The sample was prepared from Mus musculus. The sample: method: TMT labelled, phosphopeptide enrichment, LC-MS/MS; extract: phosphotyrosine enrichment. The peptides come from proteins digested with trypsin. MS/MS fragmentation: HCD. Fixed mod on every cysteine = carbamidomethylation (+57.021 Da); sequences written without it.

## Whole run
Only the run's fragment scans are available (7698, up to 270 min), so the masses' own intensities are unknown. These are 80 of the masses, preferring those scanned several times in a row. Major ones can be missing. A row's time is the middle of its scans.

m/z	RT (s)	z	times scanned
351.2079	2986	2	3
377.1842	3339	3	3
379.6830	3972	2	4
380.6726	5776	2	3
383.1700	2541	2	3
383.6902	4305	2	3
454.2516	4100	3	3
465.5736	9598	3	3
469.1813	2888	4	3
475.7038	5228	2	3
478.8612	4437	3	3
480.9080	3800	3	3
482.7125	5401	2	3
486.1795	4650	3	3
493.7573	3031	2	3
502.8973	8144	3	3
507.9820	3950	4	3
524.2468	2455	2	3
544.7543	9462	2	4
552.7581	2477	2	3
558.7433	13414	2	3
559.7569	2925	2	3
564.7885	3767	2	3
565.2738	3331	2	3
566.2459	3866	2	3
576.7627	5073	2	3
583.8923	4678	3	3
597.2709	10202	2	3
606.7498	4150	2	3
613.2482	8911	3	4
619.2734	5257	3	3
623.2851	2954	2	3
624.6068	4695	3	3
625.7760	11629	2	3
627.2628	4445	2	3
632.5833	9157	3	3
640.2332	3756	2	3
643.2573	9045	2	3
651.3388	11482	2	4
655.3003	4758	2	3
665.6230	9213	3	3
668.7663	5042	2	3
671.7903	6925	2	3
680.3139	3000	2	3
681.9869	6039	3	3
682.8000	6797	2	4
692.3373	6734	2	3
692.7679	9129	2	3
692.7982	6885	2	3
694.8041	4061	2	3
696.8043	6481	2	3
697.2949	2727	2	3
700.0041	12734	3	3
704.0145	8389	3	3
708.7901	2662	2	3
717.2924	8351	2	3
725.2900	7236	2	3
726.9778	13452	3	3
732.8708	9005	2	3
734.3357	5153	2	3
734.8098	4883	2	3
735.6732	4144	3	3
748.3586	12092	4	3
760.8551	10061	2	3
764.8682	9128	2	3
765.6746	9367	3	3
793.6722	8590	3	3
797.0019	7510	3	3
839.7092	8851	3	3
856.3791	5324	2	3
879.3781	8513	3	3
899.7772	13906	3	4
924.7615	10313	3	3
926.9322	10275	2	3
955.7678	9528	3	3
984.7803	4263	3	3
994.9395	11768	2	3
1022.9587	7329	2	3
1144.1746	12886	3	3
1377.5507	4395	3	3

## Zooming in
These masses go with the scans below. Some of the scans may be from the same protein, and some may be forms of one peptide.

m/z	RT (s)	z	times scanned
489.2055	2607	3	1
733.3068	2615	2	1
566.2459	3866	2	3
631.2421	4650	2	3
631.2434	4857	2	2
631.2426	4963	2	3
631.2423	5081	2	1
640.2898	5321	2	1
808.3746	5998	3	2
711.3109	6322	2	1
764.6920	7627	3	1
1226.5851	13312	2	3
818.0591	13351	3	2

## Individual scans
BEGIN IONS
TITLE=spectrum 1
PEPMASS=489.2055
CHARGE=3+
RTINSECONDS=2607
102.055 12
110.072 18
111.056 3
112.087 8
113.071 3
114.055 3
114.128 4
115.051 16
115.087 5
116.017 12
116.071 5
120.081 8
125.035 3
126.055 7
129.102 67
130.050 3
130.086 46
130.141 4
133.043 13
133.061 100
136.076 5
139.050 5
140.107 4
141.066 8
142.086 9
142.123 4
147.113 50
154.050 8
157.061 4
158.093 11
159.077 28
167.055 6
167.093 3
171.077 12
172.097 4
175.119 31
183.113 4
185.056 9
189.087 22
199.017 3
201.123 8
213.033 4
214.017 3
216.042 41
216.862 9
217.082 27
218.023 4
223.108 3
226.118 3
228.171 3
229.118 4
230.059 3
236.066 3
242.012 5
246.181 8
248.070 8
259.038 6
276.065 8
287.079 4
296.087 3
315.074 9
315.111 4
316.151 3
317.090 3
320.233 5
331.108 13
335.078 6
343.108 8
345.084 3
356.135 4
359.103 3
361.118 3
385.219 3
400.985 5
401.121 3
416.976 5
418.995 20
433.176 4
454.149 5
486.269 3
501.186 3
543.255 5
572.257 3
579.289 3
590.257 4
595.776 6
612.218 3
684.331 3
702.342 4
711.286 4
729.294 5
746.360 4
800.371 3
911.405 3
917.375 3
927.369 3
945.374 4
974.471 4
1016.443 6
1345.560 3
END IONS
Top candidate: DCSEVERTY[Phospho]VK - 98%
Annotated peaks:
E immonium: 102.055
R-NH3 immonium: 112.087
y1-H2O: 129.102
y1-NH3: 130.086
C(cam) immonium: 133.043
Y immonium: 136.076
y1: 147.113
Y(ph) immonium: 216.042
y2-H2O: 228.171
y2: 246.181
a2: 248.070
b2: 276.065
b3-H2O: 345.084
y8-H2O++: 543.255
y4: 590.257
y9++: 595.776
y5: 746.360
y7: 974.471

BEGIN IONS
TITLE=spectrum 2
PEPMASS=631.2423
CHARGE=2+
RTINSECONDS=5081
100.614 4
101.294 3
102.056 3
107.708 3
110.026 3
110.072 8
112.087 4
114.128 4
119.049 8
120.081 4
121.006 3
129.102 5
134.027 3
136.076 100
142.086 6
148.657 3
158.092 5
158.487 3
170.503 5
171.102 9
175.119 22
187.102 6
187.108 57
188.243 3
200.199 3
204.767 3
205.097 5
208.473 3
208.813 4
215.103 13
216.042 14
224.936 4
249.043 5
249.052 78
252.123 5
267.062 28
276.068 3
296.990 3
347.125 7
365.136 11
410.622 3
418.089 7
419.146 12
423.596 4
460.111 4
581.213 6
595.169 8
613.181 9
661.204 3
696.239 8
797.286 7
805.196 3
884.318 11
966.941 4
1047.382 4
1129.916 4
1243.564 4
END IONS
Top candidate: DVYSTDY[Phospho]YR - 65%; DVYSTDYY[Phospho]R - 35%
Localization is not certain.
Annotated peaks for the leading candidate:
R-NH3 immonium: 112.087
Y immonium: 136.076
y1-NH3: 158.092
y1: 175.119
a2: 187.108
b2: 215.103
Y(ph) immonium: 216.042
internal-TDY[Phospho]: 460.111
y3: 581.213
y4: 696.239
y5: 797.286
y6: 884.318
y7: 1047.382

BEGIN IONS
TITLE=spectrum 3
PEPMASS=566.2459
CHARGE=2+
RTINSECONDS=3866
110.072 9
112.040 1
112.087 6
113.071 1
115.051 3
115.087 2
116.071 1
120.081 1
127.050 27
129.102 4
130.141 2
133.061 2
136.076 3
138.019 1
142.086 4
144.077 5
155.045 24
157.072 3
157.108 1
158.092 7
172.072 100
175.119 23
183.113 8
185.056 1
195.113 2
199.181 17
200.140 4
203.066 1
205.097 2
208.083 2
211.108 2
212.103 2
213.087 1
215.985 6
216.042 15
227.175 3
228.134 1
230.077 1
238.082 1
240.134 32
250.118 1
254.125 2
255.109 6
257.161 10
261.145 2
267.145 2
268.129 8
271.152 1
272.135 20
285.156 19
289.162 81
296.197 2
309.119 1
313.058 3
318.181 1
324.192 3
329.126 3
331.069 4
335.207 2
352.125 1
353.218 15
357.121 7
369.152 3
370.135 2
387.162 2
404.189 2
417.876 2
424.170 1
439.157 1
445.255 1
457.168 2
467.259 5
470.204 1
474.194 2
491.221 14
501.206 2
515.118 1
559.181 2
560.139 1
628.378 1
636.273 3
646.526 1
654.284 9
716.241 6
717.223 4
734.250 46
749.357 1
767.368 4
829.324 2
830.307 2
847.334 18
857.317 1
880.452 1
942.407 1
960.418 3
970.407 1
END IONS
Top candidate: GNLIY[Phospho]SDNR - 99%
Annotated peaks:
R-NH3 immonium: 112.087
Y immonium: 136.076
a2: 144.077
b2-NH3: 155.045
y1-H2O: 157.108
y1-NH3: 158.092
b2: 172.072
y1: 175.119
internal-SD-H2O: 185.056
internal-LI-CO: 199.181
internal-NL-CO: 200.140
internal-SD: 203.066
Y(ph) immonium: 216.042
internal-LI: 227.175
internal-NL: 228.134
internal-DN: 230.077
a3: 257.161
b3-H2O: 267.145
b3-NH3: 268.129
y2-H2O: 271.152
y2-NH3: 272.135
b3: 285.156
y2: 289.162
internal-Y[Phospho]S-H2O: 313.058
internal-IY[Phospho]-CO: 329.126
internal-Y[Phospho]S: 331.069
internal-IY[Phospho]: 357.121
y3-NH3: 387.162
y3: 404.189
y6++: 424.170
internal-LIY[Phospho]: 470.204
y4-NH3: 474.194
y4: 491.221
internal-IY[Phospho]SD: 559.181
internal-Y[Phospho]SDN: 560.139
y5-H2O: 716.241
y5-NH3: 717.223
y5: 734.250
y6-H2O: 829.324
y6-NH3: 830.307
y6: 847.334
y7-H2O: 942.407
y7: 960.418

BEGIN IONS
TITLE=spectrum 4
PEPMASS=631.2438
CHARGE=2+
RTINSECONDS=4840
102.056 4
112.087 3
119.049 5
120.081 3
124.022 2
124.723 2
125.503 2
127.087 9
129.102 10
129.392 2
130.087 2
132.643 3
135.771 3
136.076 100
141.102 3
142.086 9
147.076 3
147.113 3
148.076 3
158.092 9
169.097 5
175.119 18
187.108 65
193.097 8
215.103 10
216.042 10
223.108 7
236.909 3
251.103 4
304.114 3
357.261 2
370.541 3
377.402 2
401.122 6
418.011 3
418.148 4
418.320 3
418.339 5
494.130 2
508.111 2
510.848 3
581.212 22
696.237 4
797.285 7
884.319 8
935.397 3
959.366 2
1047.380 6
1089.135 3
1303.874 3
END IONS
Top candidate: DVYSTDYY[Phospho]R - 98%
Annotated peaks:
R-NH3 immonium: 112.087
Y immonium: 136.076
y1-NH3: 158.092
y1: 175.119
a2: 187.108
b2: 215.103
Y(ph) immonium: 216.042
internal-YS-CO: 223.108
internal-YS: 251.103
internal-STD: 304.114
y2-NH3: 401.122
y2: 418.148
y3: 581.212
y4: 696.237
y5: 797.285
y6: 884.319
y7: 1047.380

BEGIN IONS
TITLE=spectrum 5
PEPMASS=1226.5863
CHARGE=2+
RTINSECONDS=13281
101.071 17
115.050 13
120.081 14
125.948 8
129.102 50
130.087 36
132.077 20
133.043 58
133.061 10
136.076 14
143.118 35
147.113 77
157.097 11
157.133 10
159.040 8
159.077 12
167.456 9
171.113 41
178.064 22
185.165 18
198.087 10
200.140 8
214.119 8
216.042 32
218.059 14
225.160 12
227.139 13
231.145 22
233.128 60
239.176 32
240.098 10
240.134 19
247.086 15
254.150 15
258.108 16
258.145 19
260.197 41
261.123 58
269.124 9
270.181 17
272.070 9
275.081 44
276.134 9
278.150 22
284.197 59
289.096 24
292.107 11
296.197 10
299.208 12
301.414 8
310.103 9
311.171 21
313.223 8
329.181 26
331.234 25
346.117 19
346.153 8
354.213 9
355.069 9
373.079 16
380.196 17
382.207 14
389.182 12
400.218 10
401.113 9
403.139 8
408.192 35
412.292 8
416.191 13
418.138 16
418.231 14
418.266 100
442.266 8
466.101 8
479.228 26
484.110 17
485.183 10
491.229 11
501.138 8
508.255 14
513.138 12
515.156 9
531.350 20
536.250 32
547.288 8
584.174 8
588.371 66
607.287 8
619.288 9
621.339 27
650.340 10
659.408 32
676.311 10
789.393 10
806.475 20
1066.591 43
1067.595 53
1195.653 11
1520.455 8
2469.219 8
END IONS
Top candidate: IGIVGGCQEY[Phospho]TGAPYFAGISALK - 55%; IGIVGGCQEYT[Phospho]GAPYFAGISALK - 45%
Localization is not certain.
Annotated peaks for the leading candidate:
Q immonium: 101.071
F immonium: 120.081
y1-H2O: 129.102
y1-NH3: 130.087
C(cam) immonium: 133.043
Y immonium: 136.076
a2: 143.118
y1: 147.113
b2: 171.113
internal-VGG: 214.119
Y(ph) immonium: 216.042
internal-GIS-H2O: 240.134
internal-GIS: 258.145
y2: 260.197
internal-GIV: 270.181
internal-GGC: 275.081
internal-FAG: 276.134
b3: 284.197
y3-H2O: 313.223
internal-AGIS: 329.181
y3: 331.234
internal-GCQ: 346.117
internal-GAPY: 389.182
internal-GGCQ: 403.139
internal-PYF: 408.192
internal-CQE: 418.138
y4: 418.266
internal-APYF: 479.228
internal-QEY[Phospho]: 501.138
y5: 531.350
internal-PYFAG: 536.250
y6: 588.371
y7: 659.408
y8: 806.475
y10: 1066.591
y10 13C: 1067.595

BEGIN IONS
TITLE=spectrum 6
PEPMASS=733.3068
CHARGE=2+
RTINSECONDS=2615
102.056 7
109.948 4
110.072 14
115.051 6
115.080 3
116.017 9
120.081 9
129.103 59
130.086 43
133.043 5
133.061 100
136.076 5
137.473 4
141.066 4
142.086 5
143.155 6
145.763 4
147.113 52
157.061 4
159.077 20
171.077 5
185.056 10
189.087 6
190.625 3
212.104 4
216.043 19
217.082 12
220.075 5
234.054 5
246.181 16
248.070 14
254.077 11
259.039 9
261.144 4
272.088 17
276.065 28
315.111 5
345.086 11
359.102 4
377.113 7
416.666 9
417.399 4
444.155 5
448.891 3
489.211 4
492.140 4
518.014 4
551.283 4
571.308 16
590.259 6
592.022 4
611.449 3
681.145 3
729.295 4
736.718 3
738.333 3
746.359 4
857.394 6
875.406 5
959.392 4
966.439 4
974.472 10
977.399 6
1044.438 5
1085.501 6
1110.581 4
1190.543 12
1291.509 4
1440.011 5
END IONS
Same neutral mass as scan 1, at another charge and at about the same time. The peaks in common include that scan's b2, y1, y2, y4, y5 and y7.
Top candidate: DCSEVERTY[Phospho]VK - 99%
Annotated peaks:
E immonium: 102.056
y1-H2O: 129.103
y1-NH3: 130.086
C(cam) immonium: 133.043
Y immonium: 136.076
y1: 147.113
Y(ph) immonium: 216.043
y2: 246.181
a2: 248.070
b2: 276.065
b3-H2O: 345.086
internal-CSE-H2O: 359.102
internal-CSE: 377.113
internal-TY[Phospho]V: 444.155
y3: 489.211
b4: 492.140
y4: 590.259
y5: 746.359
y6-H2O: 857.394
y6: 875.406
b8-H2O: 959.392
y7: 974.472
b8: 977.399
y8-H2O: 1085.501
y9: 1190.543

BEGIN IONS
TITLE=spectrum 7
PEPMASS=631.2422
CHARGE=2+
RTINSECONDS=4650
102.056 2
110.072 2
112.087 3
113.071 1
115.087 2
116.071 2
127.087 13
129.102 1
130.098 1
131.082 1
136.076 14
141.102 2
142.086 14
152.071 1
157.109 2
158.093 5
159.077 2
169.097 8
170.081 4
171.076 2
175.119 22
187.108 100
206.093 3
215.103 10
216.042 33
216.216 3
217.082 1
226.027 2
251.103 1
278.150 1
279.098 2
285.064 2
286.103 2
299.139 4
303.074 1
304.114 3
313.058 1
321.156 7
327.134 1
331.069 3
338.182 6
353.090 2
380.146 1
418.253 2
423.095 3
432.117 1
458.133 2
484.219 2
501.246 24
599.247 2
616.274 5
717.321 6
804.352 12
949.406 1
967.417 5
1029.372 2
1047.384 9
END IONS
The same precursor as scan 4, but 3 min earlier. A modification may sit on another residue here, which would move the fragments between the two sites. Shared peaks include scan 4's b2, y1 and y7.
Top candidate: DVY[Phospho]STDYYR - 99%
Annotated peaks:
R-NH3 immonium: 112.087
Y immonium: 136.076
y1-H2O: 157.109
y1-NH3: 158.093
y1: 175.119
a2: 187.108
b2: 215.103
Y(ph) immonium: 216.042
internal-TD: 217.082
internal-DY-CO: 251.103
internal-DY: 279.098
internal-STD-H2O: 286.103
internal-YY-CO: 299.139
internal-Y[Phospho]S-CO: 303.074
internal-STD: 304.114
internal-Y[Phospho]S-H2O: 313.058
y2-NH3: 321.156
internal-YY: 327.134
internal-Y[Phospho]S: 331.069
y2: 338.182
internal-TDY: 380.146
internal-Y[Phospho]ST: 432.117
b3: 458.133
y3-NH3: 484.219
y3: 501.246
y4-NH3: 599.247
y4: 616.274
y5: 717.321
y6: 804.352
y7-H2O: 1029.372
y7: 1047.384

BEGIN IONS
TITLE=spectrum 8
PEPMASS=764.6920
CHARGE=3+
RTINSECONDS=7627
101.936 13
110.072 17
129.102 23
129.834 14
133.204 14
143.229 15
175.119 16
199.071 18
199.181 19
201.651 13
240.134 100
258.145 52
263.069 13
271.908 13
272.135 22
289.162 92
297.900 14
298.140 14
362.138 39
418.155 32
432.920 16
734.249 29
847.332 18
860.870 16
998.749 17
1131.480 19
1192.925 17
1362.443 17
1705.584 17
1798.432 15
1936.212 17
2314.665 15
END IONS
Relative to scan 3, this peptide measures about 1160.58 Da heavier. Recurring here: that scan's y1, y2, y5 and y6.
Top candidate: GSLIVDM[Oxidation]VSDKGNLIY[Phospho]SDNR - 85%
Annotated peaks:
y1: 175.119
b3-H2O: 240.134
b3: 258.145
internal-DM[Oxidation]: 263.069
y2-NH3: 272.135
y2: 289.162
internal-VDM[Oxidation]: 362.138
y5: 734.249
y6: 847.332
y9: 1131.480

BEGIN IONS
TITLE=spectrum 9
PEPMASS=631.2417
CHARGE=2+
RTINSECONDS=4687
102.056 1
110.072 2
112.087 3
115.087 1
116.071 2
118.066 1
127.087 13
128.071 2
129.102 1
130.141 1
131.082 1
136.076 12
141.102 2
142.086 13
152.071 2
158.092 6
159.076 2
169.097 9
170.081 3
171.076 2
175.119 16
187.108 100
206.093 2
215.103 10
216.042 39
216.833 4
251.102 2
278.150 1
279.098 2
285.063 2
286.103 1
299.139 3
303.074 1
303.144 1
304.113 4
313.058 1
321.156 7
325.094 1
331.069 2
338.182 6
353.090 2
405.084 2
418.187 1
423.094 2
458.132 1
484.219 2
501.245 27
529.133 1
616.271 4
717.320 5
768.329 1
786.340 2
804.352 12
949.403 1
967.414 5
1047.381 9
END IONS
Same precursor as scan 7. Recurring here: scan 7's b3, y1, y2, y3, y4, y5, y6 and y7.
Top candidate: DVY[Phospho]STDYYR - 98%
Annotated peaks:
R-NH3 immonium: 112.087
Y immonium: 136.076
y1-NH3: 158.092
y1: 175.119
a2: 187.108
b2: 215.103
Y(ph) immonium: 216.042
internal-DY-CO: 251.102
internal-DY: 279.098
internal-STD-H2O: 286.103
internal-Y[Phospho]S-CO: 303.074
internal-STD: 304.113
internal-Y[Phospho]S-H2O: 313.058
y2-NH3: 321.156
internal-Y[Phospho]S: 331.069
y2: 338.182
b3: 458.132
y3-NH3: 484.219
y3: 501.245
y4: 616.271
y5: 717.320
y6-H2O: 786.340
y6: 804.352
y7: 1047.381

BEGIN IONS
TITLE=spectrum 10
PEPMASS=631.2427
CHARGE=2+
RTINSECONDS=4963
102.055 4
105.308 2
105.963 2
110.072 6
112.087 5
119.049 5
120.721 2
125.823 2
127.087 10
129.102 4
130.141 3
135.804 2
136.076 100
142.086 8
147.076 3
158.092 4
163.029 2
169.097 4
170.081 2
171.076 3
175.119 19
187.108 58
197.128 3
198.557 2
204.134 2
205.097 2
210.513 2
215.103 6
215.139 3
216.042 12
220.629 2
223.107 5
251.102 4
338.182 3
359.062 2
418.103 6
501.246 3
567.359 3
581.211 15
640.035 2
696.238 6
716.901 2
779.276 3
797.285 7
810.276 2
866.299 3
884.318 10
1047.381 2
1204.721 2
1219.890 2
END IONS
Same precursor as scan 7, but 5 min later. A modification may sit on another residue here, which would move the fragments between the two sites. The peaks in common include scan 7's b2, y1, y2 and y7.
Top candidate: DVYSTDY[Phospho]YR - 95%
Annotated peaks:
R-NH3 immonium: 112.087
Y immonium: 136.076
y1-NH3: 158.092
y1: 175.119
a2: 187.108
b2: 215.103
Y(ph) immonium: 216.042
internal-YS-CO: 223.107
internal-YS: 251.102
y2: 338.182
internal-DY[Phospho]: 359.062
y3: 581.211
y4: 696.238
y5-H2O: 779.276
y5: 797.285
y6-H2O: 866.299
y6: 884.318
y7: 1047.381

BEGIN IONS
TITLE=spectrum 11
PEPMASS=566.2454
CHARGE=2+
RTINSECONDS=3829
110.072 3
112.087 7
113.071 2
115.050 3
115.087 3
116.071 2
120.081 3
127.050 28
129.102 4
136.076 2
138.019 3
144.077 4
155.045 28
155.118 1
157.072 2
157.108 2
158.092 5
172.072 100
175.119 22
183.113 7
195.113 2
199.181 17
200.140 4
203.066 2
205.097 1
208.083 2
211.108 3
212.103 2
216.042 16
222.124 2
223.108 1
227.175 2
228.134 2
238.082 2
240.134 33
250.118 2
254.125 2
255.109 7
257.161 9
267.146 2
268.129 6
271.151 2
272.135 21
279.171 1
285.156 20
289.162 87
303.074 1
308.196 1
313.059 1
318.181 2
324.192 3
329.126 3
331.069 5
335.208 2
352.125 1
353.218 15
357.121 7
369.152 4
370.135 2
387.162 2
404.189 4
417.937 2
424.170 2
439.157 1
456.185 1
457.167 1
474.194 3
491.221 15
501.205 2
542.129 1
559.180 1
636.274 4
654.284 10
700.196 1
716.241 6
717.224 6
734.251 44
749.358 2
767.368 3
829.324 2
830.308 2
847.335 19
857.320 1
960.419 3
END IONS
The same precursor as scan 3. The peaks in common include that scan's y1, y2, y3, y4, y5, y6, y6++ and y7.
Top candidate: GNLIY[Phospho]SDNR - 99%
Annotated peaks:
R-NH3 immonium: 112.087
Y immonium: 136.076
a2: 144.077
b2-NH3: 155.045
y1-H2O: 157.108
y1-NH3: 158.092
b2: 172.072
y1: 175.119
internal-LI-CO: 199.181
internal-NL-CO: 200.140
internal-SD: 203.066
Y(ph) immonium: 216.042
internal-LI: 227.175
internal-NL: 228.134
a3: 257.161
b3-H2O: 267.146
b3-NH3: 268.129
y2-H2O: 271.151
y2-NH3: 272.135
b3: 285.156
y2: 289.162
internal-Y[Phospho]S-CO: 303.074
internal-Y[Phospho]S-H2O: 313.059
internal-IY[Phospho]-CO: 329.126
internal-Y[Phospho]S: 331.069
internal-IY[Phospho]: 357.121
y3-NH3: 387.162
y3: 404.189
y6++: 424.170
y4-NH3: 474.194
y4: 491.221
internal-IY[Phospho]SD: 559.180
y5-H2O: 716.241
y5-NH3: 717.224
y5: 734.251
y6-H2O: 829.324
y6-NH3: 830.308
y6: 847.335
y7: 960.419

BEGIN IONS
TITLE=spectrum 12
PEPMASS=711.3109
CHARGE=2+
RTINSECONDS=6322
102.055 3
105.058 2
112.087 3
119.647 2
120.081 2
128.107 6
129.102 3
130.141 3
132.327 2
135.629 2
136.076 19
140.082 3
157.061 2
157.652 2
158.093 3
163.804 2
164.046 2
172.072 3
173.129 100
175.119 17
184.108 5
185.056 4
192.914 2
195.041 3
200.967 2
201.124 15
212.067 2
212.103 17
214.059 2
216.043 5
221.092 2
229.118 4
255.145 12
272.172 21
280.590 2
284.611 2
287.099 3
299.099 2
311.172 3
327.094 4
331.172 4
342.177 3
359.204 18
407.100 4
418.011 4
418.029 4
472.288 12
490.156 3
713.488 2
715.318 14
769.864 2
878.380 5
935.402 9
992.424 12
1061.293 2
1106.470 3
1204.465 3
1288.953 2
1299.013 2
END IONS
Top candidate: SLDNGGYY[Phospho]ISPR - 95%
Annotated peaks:
R-NH3 immonium: 112.087
Y immonium: 136.076
y1-NH3: 158.093
internal-NG: 172.072
a2: 173.129
y1: 175.119
b2: 201.124
Y(ph) immonium: 216.043
internal-GY: 221.092
internal-LD: 229.118
y2-NH3: 255.145
y2: 272.172
internal-DNG: 287.099
y3-NH3: 342.177
y3: 359.204
internal-YY[Phospho]: 407.100
y4: 472.288
y5: 715.318
y6: 878.380
y7: 935.402
y8: 992.424
y9: 1106.470
y10-NH3: 1204.465

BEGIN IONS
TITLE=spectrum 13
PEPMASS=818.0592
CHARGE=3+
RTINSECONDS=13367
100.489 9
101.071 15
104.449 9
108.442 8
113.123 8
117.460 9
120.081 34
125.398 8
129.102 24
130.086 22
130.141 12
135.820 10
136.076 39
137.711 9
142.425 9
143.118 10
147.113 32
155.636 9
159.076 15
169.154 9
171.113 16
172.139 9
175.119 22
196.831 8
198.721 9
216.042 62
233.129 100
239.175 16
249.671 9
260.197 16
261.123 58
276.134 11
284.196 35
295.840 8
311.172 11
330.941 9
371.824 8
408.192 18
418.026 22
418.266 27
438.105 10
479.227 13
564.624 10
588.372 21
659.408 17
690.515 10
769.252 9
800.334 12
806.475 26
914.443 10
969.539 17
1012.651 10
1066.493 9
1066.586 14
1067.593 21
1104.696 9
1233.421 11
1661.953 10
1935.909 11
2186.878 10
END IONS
Top candidate: IGIVGGCQEY[Phospho]TGAPYFAGISALK - 80%; IGIVGGCQEYT[Phospho]GAPYFAGISALK - 15%
Localization is not certain.
Annotated peaks for the leading candidate:
Q immonium: 101.071
F immonium: 120.081
y1-H2O: 129.102
y1-NH3: 130.086
Y immonium: 136.076
a2: 143.118
y1: 147.113
b2: 171.113
Y(ph) immonium: 216.042
y2: 260.197
internal-FAG: 276.134
b3: 284.196
internal-PYF: 408.192
y4: 418.266
internal-APYF: 479.227
y6: 588.372
y7: 659.408
y8: 806.475
b9: 914.443
y9: 969.539
y10: 1066.586

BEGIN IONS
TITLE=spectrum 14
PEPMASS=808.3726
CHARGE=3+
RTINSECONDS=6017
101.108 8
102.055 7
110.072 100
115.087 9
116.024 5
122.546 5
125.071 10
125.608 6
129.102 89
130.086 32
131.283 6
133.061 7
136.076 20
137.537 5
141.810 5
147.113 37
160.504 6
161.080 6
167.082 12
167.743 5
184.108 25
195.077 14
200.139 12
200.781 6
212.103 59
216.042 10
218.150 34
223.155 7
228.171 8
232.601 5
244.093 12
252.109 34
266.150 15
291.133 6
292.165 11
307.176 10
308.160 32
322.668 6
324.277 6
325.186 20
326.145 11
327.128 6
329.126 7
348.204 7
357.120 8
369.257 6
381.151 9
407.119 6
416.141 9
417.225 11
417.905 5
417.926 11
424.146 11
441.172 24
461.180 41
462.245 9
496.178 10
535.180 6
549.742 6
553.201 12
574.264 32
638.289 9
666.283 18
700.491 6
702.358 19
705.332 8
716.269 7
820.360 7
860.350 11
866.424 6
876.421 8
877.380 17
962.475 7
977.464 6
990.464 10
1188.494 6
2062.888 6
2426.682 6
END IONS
Top candidate: NPLHNEDGLPNNDQYKLY[Phospho]AK - 99%
Annotated peaks:
K immonium: 101.108
E immonium: 102.055
H immonium: 110.072
y1-H2O: 129.102
y1-NH3: 130.086
Y immonium: 136.076
y1: 147.113
a2: 184.108
b2-NH3: 195.077
y2-H2O: 200.139
b2: 212.103
Y(ph) immonium: 216.042
y2: 218.150
internal-NE: 244.093
internal-HN: 252.109
internal-YK: 292.165
b3-H2O: 307.176
b3-NH3: 308.160
b3: 325.186
internal-PNN: 326.145
internal-LY[Phospho]-CO: 329.126
internal-PLH: 348.204
internal-LY[Phospho]: 357.120
internal-HNE: 381.151
internal-NEDG: 416.141
internal-PNND: 441.172
y3: 461.180
b4: 462.245
internal-HNED: 496.178
y4: 574.264
y5: 702.358
b6: 705.332
b7: 820.360
b8-NH3: 860.350
b8: 877.380
a9: 962.475
b9: 990.464

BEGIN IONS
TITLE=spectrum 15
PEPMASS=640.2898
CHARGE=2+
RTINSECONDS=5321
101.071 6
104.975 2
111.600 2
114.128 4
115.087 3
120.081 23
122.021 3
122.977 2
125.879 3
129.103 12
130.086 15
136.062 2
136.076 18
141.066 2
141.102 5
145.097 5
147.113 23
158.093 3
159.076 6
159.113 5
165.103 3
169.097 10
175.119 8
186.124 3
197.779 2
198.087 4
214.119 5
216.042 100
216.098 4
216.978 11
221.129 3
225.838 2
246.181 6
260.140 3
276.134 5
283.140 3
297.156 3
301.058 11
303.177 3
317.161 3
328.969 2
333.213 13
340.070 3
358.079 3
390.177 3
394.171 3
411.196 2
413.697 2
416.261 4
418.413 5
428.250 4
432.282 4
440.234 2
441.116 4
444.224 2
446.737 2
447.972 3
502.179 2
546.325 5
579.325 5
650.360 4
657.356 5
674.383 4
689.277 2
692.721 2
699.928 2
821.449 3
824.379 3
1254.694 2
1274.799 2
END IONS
Top candidate: Y[Phospho]GGTFQNVSVK - 99%
Annotated peaks:
Q immonium: 101.071
F immonium: 120.081
y1-H2O: 129.103
y1-NH3: 130.086
Y immonium: 136.076
internal-GT-H2O: 141.066
y1: 147.113
internal-GT: 159.076
internal-NV-CO: 186.124
internal-GGT-H2O: 198.087
internal-NV: 214.119
a1: 216.042
internal-GGT: 216.098
y2: 246.181
internal-FQ: 276.134
b2: 301.058
y3: 333.213
b3-H2O: 340.070
b3: 358.079
internal-FQN: 390.177
y4: 432.282
b4-H2O: 441.116
y5: 546.325
y6-NH3: 657.356
y6: 674.383
y7: 821.449

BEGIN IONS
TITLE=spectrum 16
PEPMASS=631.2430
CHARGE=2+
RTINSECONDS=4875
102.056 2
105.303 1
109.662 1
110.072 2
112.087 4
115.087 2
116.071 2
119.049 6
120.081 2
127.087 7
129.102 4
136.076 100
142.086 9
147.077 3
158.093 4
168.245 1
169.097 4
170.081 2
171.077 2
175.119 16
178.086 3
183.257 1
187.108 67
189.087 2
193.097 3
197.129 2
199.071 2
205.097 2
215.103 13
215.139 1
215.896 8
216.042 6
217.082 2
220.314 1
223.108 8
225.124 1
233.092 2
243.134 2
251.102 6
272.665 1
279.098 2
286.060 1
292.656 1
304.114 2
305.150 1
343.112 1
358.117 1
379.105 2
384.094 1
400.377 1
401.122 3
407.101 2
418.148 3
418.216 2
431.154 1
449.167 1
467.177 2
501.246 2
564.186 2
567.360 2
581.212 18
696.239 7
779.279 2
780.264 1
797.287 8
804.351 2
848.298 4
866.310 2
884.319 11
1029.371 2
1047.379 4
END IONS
The same precursor as scan 10. A modification may sit on another residue here, which would move the fragments between the two sites. Shared peaks include scan 10's b2, y1, y3, y4, y5, y6 and y7.
Top candidate: DVYSTDYY[Phospho]R - 98%
Annotated peaks:
R-NH3 immonium: 112.087
Y immonium: 136.076
y1-NH3: 158.093
internal-ST-H2O: 171.077
y1: 175.119
a2: 187.108
internal-ST: 189.087
internal-TD-H2O: 199.071
b2: 215.103
Y(ph) immonium: 216.042
internal-TD: 217.082
internal-YS-CO: 223.108
internal-YS-H2O: 233.092
internal-YS: 251.102
internal-DY: 279.098
internal-STD: 304.114
internal-YY[Phospho]-CO: 379.105
y2-NH3: 401.122
internal-YY[Phospho]: 407.101
y2: 418.148
internal-YSTD: 467.177
y3-NH3: 564.186
y3: 581.212
y4: 696.239
y5-H2O: 779.279
y5-NH3: 780.264
y5: 797.287
y6-H2O: 866.310
y6: 884.319
y7-H2O: 1029.371
y7: 1047.379

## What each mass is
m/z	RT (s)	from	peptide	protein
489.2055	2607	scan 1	DCSEVERTY[Phospho]VK	Grin2a
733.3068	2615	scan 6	DCSEVERTY[Phospho]VK	Grin2a
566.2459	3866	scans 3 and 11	GNLIY[Phospho]SDNR	Grin2a
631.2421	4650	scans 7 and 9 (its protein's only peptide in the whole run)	DVY[Phospho]STDYYR	Ntrk2 (or a close relative) (rests on one peptide)
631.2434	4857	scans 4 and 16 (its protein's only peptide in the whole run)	DVYSTDYY[Phospho]R	Ntrk2 (or a close relative) (rests on one peptide)
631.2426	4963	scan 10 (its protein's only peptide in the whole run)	DVYSTDY[Phospho]YR	Ntrk2 (or a close relative) (rests on one peptide)
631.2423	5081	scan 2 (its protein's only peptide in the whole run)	DVYSTDY[Phospho]YR (site uncertain)	Ntrk2 (or a close relative) (rests on one peptide)
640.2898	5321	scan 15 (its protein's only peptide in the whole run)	Y[Phospho]GGTFQNVSVK	Ap2a2 (rests on one peptide)
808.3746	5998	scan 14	NPLHNEDGLPNNDQYKLY[Phospho]AK	Grin2a
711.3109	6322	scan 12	SLDNGGYY[Phospho]ISPR	Lyn (or a close relative)
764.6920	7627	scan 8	GSLIVDM[Oxidation]VSDKGNLIY[Phospho]SDNR	Grin2a
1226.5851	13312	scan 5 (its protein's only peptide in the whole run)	IGIVGGCQEY[Phospho]TGAPYFAGISALK (site uncertain)	Naxd (rests on one peptide)
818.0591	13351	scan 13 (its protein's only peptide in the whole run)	IGIVGGCQEY[Phospho]TGAPYFAGISALK (site uncertain)	Naxd (rests on one peptide)

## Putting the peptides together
- Scans 1, 3, 6, 8, 11 and 14: 4 peptides of Glutamate receptor ionotropic, NMDA 2A (Grin2a, P35436). These scans cover residues 928-947, 1097-1107 and 1170-1189 of its 1464 residues.